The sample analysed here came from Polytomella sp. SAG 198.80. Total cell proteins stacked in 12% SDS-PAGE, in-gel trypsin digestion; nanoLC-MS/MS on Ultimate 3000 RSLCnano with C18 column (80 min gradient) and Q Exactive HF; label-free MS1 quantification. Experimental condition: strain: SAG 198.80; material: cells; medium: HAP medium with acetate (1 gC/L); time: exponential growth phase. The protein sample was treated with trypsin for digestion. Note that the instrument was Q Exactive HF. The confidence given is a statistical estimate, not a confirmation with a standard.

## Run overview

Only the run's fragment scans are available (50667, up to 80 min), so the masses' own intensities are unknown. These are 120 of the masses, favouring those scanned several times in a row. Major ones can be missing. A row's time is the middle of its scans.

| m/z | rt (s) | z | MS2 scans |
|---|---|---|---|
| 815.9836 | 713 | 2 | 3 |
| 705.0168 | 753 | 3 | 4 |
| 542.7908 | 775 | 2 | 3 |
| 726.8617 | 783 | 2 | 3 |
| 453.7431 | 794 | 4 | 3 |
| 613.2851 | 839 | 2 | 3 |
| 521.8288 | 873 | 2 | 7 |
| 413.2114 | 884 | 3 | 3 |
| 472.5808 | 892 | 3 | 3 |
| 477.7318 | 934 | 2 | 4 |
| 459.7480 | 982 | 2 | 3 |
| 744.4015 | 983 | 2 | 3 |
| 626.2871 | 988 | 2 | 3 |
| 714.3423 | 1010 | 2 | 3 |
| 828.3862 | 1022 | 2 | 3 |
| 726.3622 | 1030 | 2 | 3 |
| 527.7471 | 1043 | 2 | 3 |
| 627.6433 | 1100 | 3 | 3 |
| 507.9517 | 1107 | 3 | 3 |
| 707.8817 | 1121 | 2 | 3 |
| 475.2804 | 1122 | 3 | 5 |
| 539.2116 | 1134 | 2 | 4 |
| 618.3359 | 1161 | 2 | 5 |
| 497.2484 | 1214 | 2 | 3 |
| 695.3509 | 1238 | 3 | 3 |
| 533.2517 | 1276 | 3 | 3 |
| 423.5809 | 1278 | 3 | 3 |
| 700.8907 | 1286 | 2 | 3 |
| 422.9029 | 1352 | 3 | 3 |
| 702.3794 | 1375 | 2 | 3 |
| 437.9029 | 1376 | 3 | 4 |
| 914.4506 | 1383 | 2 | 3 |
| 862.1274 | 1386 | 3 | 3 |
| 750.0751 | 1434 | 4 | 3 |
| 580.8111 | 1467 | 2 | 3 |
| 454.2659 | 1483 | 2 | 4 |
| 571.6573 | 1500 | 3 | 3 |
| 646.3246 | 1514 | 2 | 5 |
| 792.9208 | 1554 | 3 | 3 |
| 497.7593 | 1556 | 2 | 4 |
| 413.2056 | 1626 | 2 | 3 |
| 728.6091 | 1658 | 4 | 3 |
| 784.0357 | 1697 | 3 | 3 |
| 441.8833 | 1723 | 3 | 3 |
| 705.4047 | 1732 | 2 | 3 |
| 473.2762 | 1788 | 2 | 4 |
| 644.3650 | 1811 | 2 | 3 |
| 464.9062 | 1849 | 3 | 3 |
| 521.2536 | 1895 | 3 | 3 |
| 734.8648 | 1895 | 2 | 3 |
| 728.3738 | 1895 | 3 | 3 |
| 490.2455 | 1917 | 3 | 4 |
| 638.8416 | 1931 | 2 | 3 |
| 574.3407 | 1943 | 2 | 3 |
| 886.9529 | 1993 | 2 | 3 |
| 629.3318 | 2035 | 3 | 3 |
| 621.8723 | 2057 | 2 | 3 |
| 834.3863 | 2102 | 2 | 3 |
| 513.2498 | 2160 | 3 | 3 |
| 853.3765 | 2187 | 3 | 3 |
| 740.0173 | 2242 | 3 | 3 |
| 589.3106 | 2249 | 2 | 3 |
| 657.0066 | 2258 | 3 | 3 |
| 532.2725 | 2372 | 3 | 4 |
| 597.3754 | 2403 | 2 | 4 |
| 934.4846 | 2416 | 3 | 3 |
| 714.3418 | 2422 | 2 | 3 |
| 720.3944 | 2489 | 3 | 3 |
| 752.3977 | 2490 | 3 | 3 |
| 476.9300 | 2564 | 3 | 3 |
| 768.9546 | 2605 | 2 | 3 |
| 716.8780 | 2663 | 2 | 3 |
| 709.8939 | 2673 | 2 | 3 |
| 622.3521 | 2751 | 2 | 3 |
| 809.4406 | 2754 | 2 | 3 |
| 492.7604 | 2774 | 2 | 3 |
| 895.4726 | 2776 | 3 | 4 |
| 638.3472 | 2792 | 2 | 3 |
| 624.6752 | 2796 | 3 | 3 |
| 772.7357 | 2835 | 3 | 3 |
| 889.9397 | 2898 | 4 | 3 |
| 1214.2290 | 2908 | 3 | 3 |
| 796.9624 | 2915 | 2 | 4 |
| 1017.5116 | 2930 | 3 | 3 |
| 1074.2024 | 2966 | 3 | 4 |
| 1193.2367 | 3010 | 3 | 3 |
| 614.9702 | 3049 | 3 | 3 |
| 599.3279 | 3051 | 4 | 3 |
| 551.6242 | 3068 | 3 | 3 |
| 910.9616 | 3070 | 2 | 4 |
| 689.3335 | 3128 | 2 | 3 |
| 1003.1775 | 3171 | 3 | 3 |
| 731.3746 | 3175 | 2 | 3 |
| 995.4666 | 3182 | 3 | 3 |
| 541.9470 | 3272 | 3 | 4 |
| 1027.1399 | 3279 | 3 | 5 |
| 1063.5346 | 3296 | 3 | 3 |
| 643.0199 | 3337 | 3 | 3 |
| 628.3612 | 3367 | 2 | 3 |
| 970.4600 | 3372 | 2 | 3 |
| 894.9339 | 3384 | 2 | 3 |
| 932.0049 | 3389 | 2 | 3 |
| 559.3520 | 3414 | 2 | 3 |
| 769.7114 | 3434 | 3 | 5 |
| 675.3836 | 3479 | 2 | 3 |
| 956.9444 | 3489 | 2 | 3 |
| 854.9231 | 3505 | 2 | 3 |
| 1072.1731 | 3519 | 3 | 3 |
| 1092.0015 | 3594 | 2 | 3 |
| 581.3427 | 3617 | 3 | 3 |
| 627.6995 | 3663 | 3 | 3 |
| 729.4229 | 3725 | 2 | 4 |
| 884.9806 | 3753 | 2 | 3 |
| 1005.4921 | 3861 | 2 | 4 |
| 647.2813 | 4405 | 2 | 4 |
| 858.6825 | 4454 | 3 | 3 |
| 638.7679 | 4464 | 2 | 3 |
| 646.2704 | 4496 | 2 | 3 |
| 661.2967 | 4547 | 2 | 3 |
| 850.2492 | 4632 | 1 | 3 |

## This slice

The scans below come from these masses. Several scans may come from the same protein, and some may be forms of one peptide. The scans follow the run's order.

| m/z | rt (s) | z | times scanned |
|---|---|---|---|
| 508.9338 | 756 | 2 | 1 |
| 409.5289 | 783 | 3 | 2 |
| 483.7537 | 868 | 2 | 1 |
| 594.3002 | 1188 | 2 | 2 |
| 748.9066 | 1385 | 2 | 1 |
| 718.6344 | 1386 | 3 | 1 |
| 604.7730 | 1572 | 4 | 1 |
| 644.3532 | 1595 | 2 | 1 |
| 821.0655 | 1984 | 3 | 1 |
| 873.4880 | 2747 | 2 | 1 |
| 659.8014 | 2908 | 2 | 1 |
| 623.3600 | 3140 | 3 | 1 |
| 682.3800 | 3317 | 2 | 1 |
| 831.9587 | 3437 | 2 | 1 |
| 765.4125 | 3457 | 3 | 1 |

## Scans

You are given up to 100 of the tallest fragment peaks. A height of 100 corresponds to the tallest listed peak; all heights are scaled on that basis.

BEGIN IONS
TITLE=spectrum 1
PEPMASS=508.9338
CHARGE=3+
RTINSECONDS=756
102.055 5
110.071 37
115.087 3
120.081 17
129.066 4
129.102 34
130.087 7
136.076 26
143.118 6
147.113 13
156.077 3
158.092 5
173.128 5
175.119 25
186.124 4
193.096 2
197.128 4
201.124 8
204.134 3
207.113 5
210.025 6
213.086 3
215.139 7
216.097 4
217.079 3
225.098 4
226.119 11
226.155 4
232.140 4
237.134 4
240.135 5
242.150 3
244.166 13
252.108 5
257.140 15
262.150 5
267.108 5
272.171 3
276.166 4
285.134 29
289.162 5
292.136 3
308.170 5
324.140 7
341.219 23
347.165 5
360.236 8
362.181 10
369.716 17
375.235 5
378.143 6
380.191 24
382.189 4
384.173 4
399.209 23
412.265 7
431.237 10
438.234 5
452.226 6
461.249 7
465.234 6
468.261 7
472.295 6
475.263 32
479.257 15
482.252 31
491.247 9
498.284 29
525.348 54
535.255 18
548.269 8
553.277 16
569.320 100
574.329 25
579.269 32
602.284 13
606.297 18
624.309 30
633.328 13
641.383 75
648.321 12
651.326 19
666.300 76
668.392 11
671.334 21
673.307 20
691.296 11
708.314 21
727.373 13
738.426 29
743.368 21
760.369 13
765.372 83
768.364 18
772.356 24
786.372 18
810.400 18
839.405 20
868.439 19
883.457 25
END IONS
Plausible peptides:
1. ELHVYGSAVAVHSR: 99%
Source protein: Elongator complex protein 3 (PPAR00522_LOCUS13711, A0A7S0V6D8, Polytomella parva)
Identified fragments: 102.055 (a1); 110.071 (immonium H); 136.076 (immonium Y); 158.092 (y1-NH3); 175.119 (y1); 215.139 (a2); 216.097 (int GSA); 240.135 (b4(2+)); 242.150 (int AVA); 262.150 (y2); 308.170 (int AVH); 341.219 (int AVAV); 362.181 (b3-H2O); 380.191 (b3); 382.189 (y3-NH3); 399.209 (y3); 461.249 (b4-H2O); 479.257 (b4); 498.284 (y4); 569.320 (y5); 624.309 (b5-H2O); 633.328 (y12-NH3(2+)); 668.392 (y6); 768.364 (b7-H2O); 786.372 (b7); 839.405 (b8-H2O); 883.457 (y9)

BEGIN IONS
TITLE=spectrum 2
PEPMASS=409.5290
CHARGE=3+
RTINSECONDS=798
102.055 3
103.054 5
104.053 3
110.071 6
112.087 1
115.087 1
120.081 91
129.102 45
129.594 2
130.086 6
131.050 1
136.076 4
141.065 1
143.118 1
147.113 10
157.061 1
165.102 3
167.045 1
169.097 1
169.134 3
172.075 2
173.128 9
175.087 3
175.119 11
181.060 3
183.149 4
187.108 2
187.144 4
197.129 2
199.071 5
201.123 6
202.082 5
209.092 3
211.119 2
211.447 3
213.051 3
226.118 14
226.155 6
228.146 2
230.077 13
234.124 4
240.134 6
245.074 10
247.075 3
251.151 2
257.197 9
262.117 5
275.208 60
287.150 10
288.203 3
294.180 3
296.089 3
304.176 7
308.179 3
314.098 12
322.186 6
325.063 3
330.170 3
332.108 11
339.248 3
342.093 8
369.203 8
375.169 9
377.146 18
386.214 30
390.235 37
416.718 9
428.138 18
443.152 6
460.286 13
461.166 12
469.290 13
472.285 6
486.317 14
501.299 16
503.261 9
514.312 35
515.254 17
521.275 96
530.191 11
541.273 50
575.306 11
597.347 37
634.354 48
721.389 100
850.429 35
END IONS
Plausible peptides:
1. FNDESLMDKK: 99%
Source protein: 3-oxoacyl-[acyl-carrier-protein] synthase (PPAR00522_LOCUS16765, A0A7S0V9B0, Polytomella parva)
Identified fragments: 102.055 (immonium E); 104.053 (immonium M); 120.081 (immonium F); 129.102 (y1-H2O); 129.594 (y2-NH3(2+)); 130.086 (y1-NH3); 147.113 (y1); 173.128 (int SL-CO); 187.108 (y3-NH3(2+)); 201.123 (int SL); 202.082 (int ND-CO); 230.077 (int ND); 234.124 (a2); 245.074 (int DE); 247.075 (int MD); 257.197 (y2-H2O); 262.117 (b2); 275.208 (y2); 314.098 (int DES-H2O); 332.108 (int DES); 375.169 (int MDK); 377.146 (b3); 390.235 (y3); 416.718 (y7-H2O(2+)); 503.261 (y4-H2O); 521.275 (y4); 634.354 (y5); 721.389 (y6); 850.429 (y7)

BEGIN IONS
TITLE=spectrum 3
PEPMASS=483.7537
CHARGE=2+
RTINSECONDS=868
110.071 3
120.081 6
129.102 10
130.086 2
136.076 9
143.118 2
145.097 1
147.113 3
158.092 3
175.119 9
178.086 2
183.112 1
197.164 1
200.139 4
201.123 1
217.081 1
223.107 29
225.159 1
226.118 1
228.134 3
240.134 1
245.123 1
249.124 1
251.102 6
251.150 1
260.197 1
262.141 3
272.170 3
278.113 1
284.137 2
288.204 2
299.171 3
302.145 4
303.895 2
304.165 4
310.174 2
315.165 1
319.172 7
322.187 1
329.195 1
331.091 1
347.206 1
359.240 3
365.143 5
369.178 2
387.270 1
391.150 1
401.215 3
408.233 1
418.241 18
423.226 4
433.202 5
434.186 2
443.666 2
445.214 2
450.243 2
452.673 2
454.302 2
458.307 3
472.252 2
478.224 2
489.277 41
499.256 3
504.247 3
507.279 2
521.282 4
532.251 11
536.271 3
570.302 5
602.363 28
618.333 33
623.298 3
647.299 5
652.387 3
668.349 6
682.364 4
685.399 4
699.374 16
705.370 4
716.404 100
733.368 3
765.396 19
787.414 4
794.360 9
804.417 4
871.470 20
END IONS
Plausible peptides:
1. SYNLAVGSR: 99%
Source protein: ABC transporter domain-containing protein (PPAR00522_LOCUS5800, A0A7S0UQV4, Polytomella parva)
Identified fragments: 136.076 (immonium Y); 158.092 (y1-NH3); 175.119 (y1); 200.139 (int NL-CO); 223.107 (a2); 228.134 (int NL); 245.123 (y2-NH3); 251.102 (b2); 278.113 (int YN); 299.171 (int NLA); 302.145 (y3-NH3); 315.165 (int AVGS); 319.172 (y3); 365.143 (b3); 401.215 (y4-NH3); 418.241 (y4); 472.252 (y5-NH3); 489.277 (y5); 602.363 (y6); 699.374 (y7-NH3); 716.404 (y7)

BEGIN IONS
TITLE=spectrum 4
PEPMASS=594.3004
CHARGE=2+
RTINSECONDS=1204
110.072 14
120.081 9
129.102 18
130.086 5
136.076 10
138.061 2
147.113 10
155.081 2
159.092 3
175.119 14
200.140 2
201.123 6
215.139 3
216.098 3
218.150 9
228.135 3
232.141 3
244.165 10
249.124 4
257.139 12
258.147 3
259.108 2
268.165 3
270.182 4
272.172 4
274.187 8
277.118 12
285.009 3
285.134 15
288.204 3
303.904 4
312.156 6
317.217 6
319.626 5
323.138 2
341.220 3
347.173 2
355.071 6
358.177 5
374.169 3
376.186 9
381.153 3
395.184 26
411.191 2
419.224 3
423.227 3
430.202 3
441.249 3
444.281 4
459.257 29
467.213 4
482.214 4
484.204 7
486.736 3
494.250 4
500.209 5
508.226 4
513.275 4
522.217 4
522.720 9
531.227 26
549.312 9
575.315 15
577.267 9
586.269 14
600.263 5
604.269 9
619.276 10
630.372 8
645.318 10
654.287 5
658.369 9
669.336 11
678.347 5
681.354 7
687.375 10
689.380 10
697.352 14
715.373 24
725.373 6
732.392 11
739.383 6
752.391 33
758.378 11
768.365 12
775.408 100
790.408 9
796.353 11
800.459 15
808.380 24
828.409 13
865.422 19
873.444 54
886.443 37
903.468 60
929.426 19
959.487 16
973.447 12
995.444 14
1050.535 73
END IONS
Plausible peptides:
1. HFQPEFLNR: 95%
Source protein: Clp ATPase C-terminal domain-containing protein (PPAR00522_LOCUS362, A0A7S0YD48, Polytomella parva)
Identified fragments: 110.072 (immonium H); 120.081 (immonium F); 175.119 (y1); 257.139 (a2); 285.134 (b2); 374.169 (int PEF); 395.184 (b3-H2O); 549.312 (y4); 758.378 (y6-NH3); 775.408 (y6); 886.443 (y7-NH3); 903.468 (y7); 1050.535 (y8)

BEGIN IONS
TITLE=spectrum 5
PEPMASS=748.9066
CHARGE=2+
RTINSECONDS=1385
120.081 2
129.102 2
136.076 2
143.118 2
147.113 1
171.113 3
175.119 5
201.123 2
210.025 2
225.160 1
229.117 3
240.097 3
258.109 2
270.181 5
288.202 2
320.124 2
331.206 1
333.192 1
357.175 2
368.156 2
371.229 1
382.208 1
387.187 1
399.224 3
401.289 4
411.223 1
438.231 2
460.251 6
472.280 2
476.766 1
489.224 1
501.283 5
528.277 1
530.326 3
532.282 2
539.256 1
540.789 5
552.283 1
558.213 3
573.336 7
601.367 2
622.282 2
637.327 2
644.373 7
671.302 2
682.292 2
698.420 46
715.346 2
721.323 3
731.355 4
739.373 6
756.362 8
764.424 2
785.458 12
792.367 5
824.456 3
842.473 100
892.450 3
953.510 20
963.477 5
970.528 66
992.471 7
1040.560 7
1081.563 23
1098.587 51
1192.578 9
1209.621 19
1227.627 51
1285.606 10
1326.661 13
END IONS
Plausible peptides:
1. GIVEQQGSPAEIIR: 99%
Source protein: ABC transporter domain-containing protein (PPAR00522_LOCUS5800, A0A7S0UQV4, Polytomella parva)
Identified fragments: 143.118 (a2); 171.113 (b2); 175.119 (y1); 201.123 (int VE-CO); 229.117 (int VE); 240.097 (int EQ-H2O); 258.109 (int EQ); 270.181 (b3); 288.202 (y2); 357.175 (int VEQ); 371.229 (a4); 399.224 (b4); 401.289 (y3); 411.223 (int PAEI); 476.766 (y9-H2O(2+)); 530.326 (y4); 540.789 (y10-H2O(2+)); 601.367 (y5); 637.327 (b6-H2O); 698.420 (y6); 785.458 (y7); 824.456 (y8-H2O); 842.473 (y8); 953.510 (y9-NH3); 970.528 (y9); 1081.563 (y10-NH3); 1098.587 (y10); 1192.578 (b12-NH3); 1209.621 (b12); 1227.627 (y11)

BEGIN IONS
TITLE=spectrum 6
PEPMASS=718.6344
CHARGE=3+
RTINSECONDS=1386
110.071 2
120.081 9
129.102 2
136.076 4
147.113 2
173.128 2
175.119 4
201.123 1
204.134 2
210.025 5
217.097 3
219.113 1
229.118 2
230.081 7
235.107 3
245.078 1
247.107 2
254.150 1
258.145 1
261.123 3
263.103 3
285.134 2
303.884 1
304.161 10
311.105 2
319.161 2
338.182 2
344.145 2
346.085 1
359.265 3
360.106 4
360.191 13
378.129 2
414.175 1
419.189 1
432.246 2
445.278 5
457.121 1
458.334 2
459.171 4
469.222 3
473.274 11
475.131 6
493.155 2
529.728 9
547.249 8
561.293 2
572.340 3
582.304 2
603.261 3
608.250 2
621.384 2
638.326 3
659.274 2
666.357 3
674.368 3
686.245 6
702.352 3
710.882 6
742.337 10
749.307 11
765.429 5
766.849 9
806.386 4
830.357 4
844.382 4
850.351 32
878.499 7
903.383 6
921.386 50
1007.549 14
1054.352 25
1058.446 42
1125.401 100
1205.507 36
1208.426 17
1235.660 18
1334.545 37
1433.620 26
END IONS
Plausible peptides:
1. FDDDEVVEFHATSDQDER: 99%
Source protein: ABC transporter domain-containing protein (PPAR00522_LOCUS5800, A0A7S0UQV4, Polytomella parva)
Identified fragments: 110.071 (immonium H); 120.081 (immonium F); 175.119 (y1); 201.123 (int EV-CO); 229.118 (int EV); 235.107 (a2); 245.078 (int DE); 263.103 (b2); 285.134 (int FH); 304.161 (y2); 344.145 (int DEV); 346.085 (int DDD); 378.129 (b3); 414.175 (int EFH); 419.189 (y3); 459.171 (int DDEV); 475.131 (int DDDE); 493.155 (b4); 529.728 (y9(2+)); 547.249 (y4); 603.261 (y10(2+)); 608.250 (b10-H2O(2+)); 659.274 (y11-NH3(2+)); 749.307 (y6); 766.849 (y13(2+)); 850.351 (y7); 903.383 (y8-H2O); 921.386 (y8); 1058.446 (y9); 1205.507 (y10); 1334.545 (y11); 1433.620 (y12)

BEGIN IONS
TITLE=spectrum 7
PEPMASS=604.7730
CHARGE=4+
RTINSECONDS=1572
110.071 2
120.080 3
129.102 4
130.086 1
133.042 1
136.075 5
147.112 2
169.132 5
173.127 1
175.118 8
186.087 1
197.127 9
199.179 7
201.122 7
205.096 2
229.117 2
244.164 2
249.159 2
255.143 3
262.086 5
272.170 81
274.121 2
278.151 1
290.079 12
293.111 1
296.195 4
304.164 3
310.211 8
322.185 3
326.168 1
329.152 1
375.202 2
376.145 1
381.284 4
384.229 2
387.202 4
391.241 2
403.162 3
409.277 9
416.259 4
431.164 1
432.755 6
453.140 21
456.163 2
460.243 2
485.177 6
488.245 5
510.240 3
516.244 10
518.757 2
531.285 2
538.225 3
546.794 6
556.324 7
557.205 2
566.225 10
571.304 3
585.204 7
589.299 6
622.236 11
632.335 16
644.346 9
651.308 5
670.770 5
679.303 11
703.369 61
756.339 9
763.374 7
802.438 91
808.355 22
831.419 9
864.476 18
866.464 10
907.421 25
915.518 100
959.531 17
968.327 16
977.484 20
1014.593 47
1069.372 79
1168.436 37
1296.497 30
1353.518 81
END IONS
Plausible peptides:
1. IIC[+57.0215]EYLGGAVTC[+57.0215]DAHHMTDPR: 90%
Source protein: 3-oxoacyl-[acyl-carrier-protein] synthase (PPAR00522_LOCUS16765, A0A7S0V9B0, Polytomella parva)
Identified fragments: 110.071 (immonium H); 133.042 (immonium C(cam)); 136.075 (immonium Y); 175.118 (y1); 199.179 (a2); 255.143 (y2-NH3); 272.170 (y2); 387.202 (b3); 488.245 (y4); 516.244 (b4); 651.308 (a5); 670.770 (y11(2+)); 679.303 (b5); 756.339 (y6)

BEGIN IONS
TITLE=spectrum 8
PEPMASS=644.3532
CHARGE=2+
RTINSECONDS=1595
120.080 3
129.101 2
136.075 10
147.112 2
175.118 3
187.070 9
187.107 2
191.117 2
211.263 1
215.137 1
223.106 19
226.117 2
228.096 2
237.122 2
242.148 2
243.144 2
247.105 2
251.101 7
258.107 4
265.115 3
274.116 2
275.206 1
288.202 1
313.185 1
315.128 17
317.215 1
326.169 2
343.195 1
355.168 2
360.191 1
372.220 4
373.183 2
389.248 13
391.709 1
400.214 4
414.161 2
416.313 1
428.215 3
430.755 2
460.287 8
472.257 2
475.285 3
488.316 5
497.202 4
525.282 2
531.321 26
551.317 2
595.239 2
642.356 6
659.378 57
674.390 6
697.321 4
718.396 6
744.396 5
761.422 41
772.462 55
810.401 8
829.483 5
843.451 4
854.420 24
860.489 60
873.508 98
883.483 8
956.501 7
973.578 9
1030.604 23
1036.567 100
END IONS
Plausible peptides:
1. DAAGILSVLSWR: 90%
Source protein: Uncharacterized protein (PPAR00522_LOCUS17247, A0A7S0VE49, Polytomella parva)
Identified fragments: 175.118 (y1); 187.070 (b2); 258.107 (b3); 315.128 (b4); 400.214 (a5); 428.215 (b5); 430.755 (y7(2+)); 551.317 (y10(2+)); 642.356 (y5-H2O); 843.451 (y7-NH3); 860.489 (y7); 973.578 (y8); 1030.604 (y9)
Likely interfering peptide: SYYTLQAATLR [z=2] - 251.101 (b2); 288.202 (y2); 389.248 (y3); 414.161 (b3); 460.287 (y4); 531.321 (y5); 659.378 (y6); 772.462 (y7); 873.508 (y8); 1036.567 (y9)

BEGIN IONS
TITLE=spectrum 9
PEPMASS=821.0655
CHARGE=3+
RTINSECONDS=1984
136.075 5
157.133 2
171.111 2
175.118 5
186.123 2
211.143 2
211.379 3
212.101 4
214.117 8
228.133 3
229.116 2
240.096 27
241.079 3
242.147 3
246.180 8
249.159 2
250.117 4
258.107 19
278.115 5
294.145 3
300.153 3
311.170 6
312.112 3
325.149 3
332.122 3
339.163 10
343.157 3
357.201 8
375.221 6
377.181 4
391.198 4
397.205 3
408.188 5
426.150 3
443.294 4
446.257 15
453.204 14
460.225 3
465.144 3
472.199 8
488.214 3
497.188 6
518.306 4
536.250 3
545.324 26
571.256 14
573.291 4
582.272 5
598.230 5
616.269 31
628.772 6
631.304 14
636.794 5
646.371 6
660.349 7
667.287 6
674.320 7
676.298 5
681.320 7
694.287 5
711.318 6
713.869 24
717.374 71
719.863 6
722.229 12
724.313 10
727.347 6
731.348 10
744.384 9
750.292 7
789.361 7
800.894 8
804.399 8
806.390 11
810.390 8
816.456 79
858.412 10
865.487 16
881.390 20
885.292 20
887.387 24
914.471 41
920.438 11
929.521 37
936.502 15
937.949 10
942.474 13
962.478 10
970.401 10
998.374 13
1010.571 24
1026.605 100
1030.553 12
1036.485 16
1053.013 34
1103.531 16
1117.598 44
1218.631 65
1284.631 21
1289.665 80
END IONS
Plausible peptides:
1. EQVNYINC[+71.0371]HATSTLVGDVAEVK: 90%
Source protein: 3-oxoacyl-[acyl-carrier-protein] synthase (PPAR00522_LOCUS16765, A0A7S0V9B0, Polytomella parva)
Identified fragments: 136.075 (immonium Y); 240.096 (b2-H2O); 241.079 (b2-NH3); 246.180 (y2); 258.107 (b2); 300.153 (int VAE); 339.163 (b3-H2O); 343.157 (int GDVA); 375.221 (y3); 377.181 (int VNY); 391.198 (int NYI); 426.150 (int NC[+71.0371]H); 446.257 (y4); 453.204 (b4-H2O); 497.188 (int NC[+71.0371]HA); 545.324 (y5); 616.269 (b5-H2O); 660.349 (y6); 713.869 (y14(2+)); 717.374 (y7); 800.894 (y15(2+)); 914.471 (y17(2+)); 929.521 (y9); 1053.013 (y19(2+)); 1117.598 (y11); 1218.631 (y12); 1289.665 (y13)

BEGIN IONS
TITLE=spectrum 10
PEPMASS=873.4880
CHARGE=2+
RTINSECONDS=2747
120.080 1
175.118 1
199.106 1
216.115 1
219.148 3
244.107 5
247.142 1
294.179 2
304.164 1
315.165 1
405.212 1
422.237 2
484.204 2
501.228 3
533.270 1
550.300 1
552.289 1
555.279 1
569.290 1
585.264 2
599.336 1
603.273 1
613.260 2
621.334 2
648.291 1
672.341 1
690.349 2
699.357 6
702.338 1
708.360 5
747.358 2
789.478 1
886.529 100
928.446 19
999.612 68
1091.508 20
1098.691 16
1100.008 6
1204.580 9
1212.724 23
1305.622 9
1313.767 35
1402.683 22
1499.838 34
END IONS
Plausible peptides:
1. FVGETNVLPSTSLLIR: 99%
Source protein: ABC transporter domain-containing protein (PPAR00522_LOCUS5800, A0A7S0UQV4, Polytomella parva)
Identified fragments: 120.080 (immonium F); 175.118 (y1); 219.148 (a2); 247.142 (b2); 304.164 (b3); 315.165 (int TNV); 599.336 (int PSTSLL); 648.291 (b6); 747.358 (b7); 789.478 (y7); 886.529 (y8); 999.612 (y9); 1098.691 (y10); 1212.724 (y11); 1313.767 (y12); 1499.838 (y14)
Likely interfering peptide: GWVPTLYGYSAQGAFK [z=2] - 244.107 (b2); 294.179 (y2); 422.237 (y4); 621.334 (y6); 708.360 (y7); 928.446 (y9); 1091.508 (y10); 1402.683 (y13)

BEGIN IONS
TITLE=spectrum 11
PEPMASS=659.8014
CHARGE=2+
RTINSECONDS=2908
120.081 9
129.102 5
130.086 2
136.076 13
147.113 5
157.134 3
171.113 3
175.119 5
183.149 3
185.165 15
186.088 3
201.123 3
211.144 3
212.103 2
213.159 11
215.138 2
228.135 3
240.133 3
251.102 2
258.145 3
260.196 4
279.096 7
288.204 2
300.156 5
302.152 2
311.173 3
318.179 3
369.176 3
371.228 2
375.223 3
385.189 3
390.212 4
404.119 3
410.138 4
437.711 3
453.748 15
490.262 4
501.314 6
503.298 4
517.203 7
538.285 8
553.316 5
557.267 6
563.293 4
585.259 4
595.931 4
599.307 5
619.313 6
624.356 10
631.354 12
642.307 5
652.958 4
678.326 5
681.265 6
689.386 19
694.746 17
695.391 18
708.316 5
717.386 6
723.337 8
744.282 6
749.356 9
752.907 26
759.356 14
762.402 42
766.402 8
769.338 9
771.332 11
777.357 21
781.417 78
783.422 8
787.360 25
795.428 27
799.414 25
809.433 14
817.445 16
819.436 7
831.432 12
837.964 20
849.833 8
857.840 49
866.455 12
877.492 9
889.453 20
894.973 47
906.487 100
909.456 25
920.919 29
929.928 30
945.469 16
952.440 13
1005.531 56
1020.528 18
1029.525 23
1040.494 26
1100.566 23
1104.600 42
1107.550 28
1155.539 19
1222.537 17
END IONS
Plausible peptides:
1. YDMFMQIGWK: 90%
Source protein: NADH-ubiquinone oxidoreductase chain 1 (nad1, Q8LYV8, Polytomella parva)
Identified fragments: 120.081 (immonium F); 129.102 (y1-H2O); 130.086 (y1-NH3); 136.076 (immonium Y); 147.113 (y1); 251.102 (a2); 279.096 (b2); 390.212 (y3); 410.138 (b3); 503.298 (y4); 631.354 (y5); 762.402 (y6); 909.456 (y7); 1040.494 (y8); 1155.539 (y9)

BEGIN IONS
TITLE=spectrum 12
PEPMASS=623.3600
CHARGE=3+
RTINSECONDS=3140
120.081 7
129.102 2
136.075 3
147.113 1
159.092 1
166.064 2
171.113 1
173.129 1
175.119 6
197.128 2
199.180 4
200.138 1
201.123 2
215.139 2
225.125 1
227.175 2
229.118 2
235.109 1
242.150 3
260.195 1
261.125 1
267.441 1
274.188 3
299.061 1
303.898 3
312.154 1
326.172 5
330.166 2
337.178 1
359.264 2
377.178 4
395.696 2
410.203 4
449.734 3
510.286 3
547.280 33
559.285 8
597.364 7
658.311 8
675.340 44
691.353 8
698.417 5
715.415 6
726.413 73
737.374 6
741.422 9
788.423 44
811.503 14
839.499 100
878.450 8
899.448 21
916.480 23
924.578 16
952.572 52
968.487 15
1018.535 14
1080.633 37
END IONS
Plausible peptides:
1. VRDLLELIQLQGLSDR: 99%
Source protein: ABC transporter domain-containing protein (PPAR00522_LOCUS5800, A0A7S0UQV4, Polytomella parva)
Identified fragments: 120.081 (b2-NH3(2+)); 171.113 (int GL); 173.129 (int LS-CO); 175.119 (y1); 199.180 (int LL-CO); 201.123 (int LS); 227.175 (int LL); 229.118 (int DL); 242.150 (int IQ); 377.178 (y3); 449.734 (y8-H2O(2+)); 547.280 (y5); 597.364 (b5); 658.311 (y6-NH3); 675.340 (y6); 698.417 (a6); 726.413 (b6); 788.423 (y7); 811.503 (a7); 839.499 (b7); 899.448 (y8-NH3); 916.480 (y8); 952.572 (b8); 1080.633 (b9)

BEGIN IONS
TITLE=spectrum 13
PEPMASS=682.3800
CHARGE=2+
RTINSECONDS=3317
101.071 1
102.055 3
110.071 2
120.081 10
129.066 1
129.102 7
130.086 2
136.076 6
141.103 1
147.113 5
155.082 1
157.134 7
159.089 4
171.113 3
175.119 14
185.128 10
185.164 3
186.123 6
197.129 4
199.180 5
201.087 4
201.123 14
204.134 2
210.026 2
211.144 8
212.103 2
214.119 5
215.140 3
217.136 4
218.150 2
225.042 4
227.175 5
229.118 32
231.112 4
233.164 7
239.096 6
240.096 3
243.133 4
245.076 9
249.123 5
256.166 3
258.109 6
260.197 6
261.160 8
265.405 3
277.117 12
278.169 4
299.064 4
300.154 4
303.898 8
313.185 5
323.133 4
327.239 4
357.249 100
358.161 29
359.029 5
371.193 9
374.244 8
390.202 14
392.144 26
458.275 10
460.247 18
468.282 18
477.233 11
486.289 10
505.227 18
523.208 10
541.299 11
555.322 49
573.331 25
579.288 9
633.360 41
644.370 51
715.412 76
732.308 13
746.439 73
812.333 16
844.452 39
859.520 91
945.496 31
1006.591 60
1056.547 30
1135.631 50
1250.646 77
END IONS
Plausible peptides:
1. IDEFIIFEPLK: 99%
Source protein: Clp ATPase C-terminal domain-containing protein (PPAR00522_LOCUS362, A0A7S0YD48, Polytomella parva)
Identified fragments: 102.055 (immonium E); 120.081 (immonium F); 129.102 (y1-H2O); 130.086 (y1-NH3); 147.113 (y1); 199.180 (int II-CO); 201.123 (a2); 211.144 (int PL); 227.175 (int II); 229.118 (b2); 233.164 (int FI-CO); 245.076 (int DE); 249.123 (int EF-CO); 260.197 (y2); 261.160 (int FI); 277.117 (int EF); 357.249 (y3); 358.161 (b3); 374.244 (int FII); 390.202 (int EFI); 392.144 (int DEF); 468.282 (y4-H2O); 477.233 (a4); 486.289 (y4); 505.227 (b4); 633.360 (y5); 746.439 (y6); 859.520 (y7); 1006.591 (y8); 1135.631 (y9); 1250.646 (y10)

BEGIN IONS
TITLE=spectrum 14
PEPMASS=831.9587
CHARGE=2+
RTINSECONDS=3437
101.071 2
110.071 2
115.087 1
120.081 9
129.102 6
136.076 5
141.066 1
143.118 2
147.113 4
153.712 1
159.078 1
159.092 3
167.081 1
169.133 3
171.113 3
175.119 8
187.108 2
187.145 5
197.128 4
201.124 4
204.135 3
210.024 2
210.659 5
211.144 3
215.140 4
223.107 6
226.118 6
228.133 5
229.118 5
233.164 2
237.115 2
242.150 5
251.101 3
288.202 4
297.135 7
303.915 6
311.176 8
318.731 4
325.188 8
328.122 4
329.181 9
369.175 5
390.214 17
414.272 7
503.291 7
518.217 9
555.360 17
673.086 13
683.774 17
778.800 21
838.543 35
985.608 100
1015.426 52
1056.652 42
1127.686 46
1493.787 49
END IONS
Plausible peptides:
1. SYVDAAAFAIVPVLAR: 90%
Source protein: Uncharacterized protein (PPAR00522_LOCUS11439, A0A7S0YGH0, Polytomella parva)
Identified fragments: 120.081 (immonium F); 136.076 (immonium Y); 169.133 (int VP-CO); 175.119 (y1); 197.128 (int VP); 223.107 (a2); 251.101 (b2); 518.217 (b5-H2O); 555.360 (y5); 838.543 (y8); 985.608 (y9); 1056.652 (y10); 1127.686 (y11)

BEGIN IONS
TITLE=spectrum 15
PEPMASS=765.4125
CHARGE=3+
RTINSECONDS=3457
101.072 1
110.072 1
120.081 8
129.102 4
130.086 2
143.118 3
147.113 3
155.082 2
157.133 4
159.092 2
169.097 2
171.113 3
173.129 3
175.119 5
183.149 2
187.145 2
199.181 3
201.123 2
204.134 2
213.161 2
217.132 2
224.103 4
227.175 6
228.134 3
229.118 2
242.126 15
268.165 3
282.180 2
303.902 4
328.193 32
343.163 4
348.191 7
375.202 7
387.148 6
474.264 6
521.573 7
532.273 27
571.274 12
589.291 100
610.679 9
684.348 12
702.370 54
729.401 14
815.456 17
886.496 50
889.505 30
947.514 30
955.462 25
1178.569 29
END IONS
Plausible peptides:
1. AVDGVDVDIAPGSIVALLGPSGSGK: 90%
Source protein: ABC transporter domain-containing protein (PPAR00522_LOCUS5800, A0A7S0UQV4, Polytomella parva)
Identified fragments: 129.102 (y1-H2O); 130.086 (y1-NH3); 143.118 (a2); 147.113 (y1); 155.082 (int PG); 169.097 (int AP); 171.113 (b2); 173.129 (int SI-CO); 199.181 (int LL-CO); 201.123 (int SI); 204.134 (y2); 213.161 (int IV); 227.175 (int LL); 229.118 (int DI); 268.165 (int LGP); 282.180 (int IAP); 343.163 (b4); 348.191 (y4); 387.148 (int DGVD); 532.273 (y6); 571.274 (y7-H2O); 589.291 (y7); 702.370 (y8); 815.456 (y9); 886.496 (y10); 955.462 (b10); 1178.569 (b13-H2O)

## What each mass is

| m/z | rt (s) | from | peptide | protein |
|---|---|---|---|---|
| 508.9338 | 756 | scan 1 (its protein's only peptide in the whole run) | ELHVYGSAVAVHSR | Elongator complex protein 3 (A0A7S0V6D8) (rests on one peptide) |
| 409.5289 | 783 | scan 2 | FNDESLMDKK | 3-oxoacyl-[acyl-carrier-protein] synthase (A0A7S0V9B0) |
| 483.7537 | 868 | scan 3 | SYNLAVGSR | ABC transporter domain-containing protein (A0A7S0UQV4) |
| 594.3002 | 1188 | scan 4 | HFQPEFLNR | Clp ATPase C-terminal domain-containing protein (A0A7S0YD48) |
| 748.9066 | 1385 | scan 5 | GIVEQQGSPAEIIR | ABC transporter domain-containing protein (A0A7S0UQV4) |
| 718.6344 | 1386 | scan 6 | FDDDEVVEFHATSDQDER | ABC transporter domain-containing protein (A0A7S0UQV4) |
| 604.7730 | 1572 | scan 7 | IIC[+57.0215]EYLGGAVTC[+57.0215]DAHHMTDPR | 3-oxoacyl-[acyl-carrier-protein] synthase (A0A7S0V9B0) |
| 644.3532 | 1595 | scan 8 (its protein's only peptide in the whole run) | DAAGILSVLSWR | Uncharacterized protein (A0A7S0VE49) (rests on one peptide) |
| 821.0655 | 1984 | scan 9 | EQVNYINC[+71.0371]HATSTLVGDVAEVK | 3-oxoacyl-[acyl-carrier-protein] synthase (A0A7S0V9B0) |
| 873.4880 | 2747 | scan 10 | FVGETNVLPSTSLLIR | ABC transporter domain-containing protein (A0A7S0UQV4) |
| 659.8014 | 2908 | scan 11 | YDMFMQIGWK | nad1 |
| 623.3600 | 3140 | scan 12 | VRDLLELIQLQGLSDR | ABC transporter domain-containing protein (A0A7S0UQV4) |
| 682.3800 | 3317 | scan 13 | IDEFIIFEPLK | Clp ATPase C-terminal domain-containing protein (A0A7S0YD48) |
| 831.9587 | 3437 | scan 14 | SYVDAAAFAIVPVLAR | Uncharacterized protein (A0A7S0YGH0) |
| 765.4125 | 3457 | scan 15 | AVDGVDVDIAPGSIVALLGPSGSGK | ABC transporter domain-containing protein (A0A7S0UQV4) |

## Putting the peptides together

- Scans 2, 7 and 9: 3 peptides of 3-oxoacyl-[acyl-carrier-protein] synthase (PPAR00522_LOCUS16765, A0A7S0V9B0, Polytomella parva). These scans cover residues 92-101, 296-316 and 338-359 of its 456 residues.
- Scans 3, 5, 6, 10, 12 and 15: 6 peptides of ABC transporter domain-containing protein (PPAR00522_LOCUS5800, A0A7S0UQV4, Polytomella parva). These scans cover residues 109-133, 207-222, 303-316, 326-341 and 394-420 of its 506 residues.
- Scans 4 and 13: 2 peptides of Clp ATPase C-terminal domain-containing protein (PPAR00522_LOCUS362, A0A7S0YD48, Polytomella parva). These scans cover residues 38-57 of its 271 residues.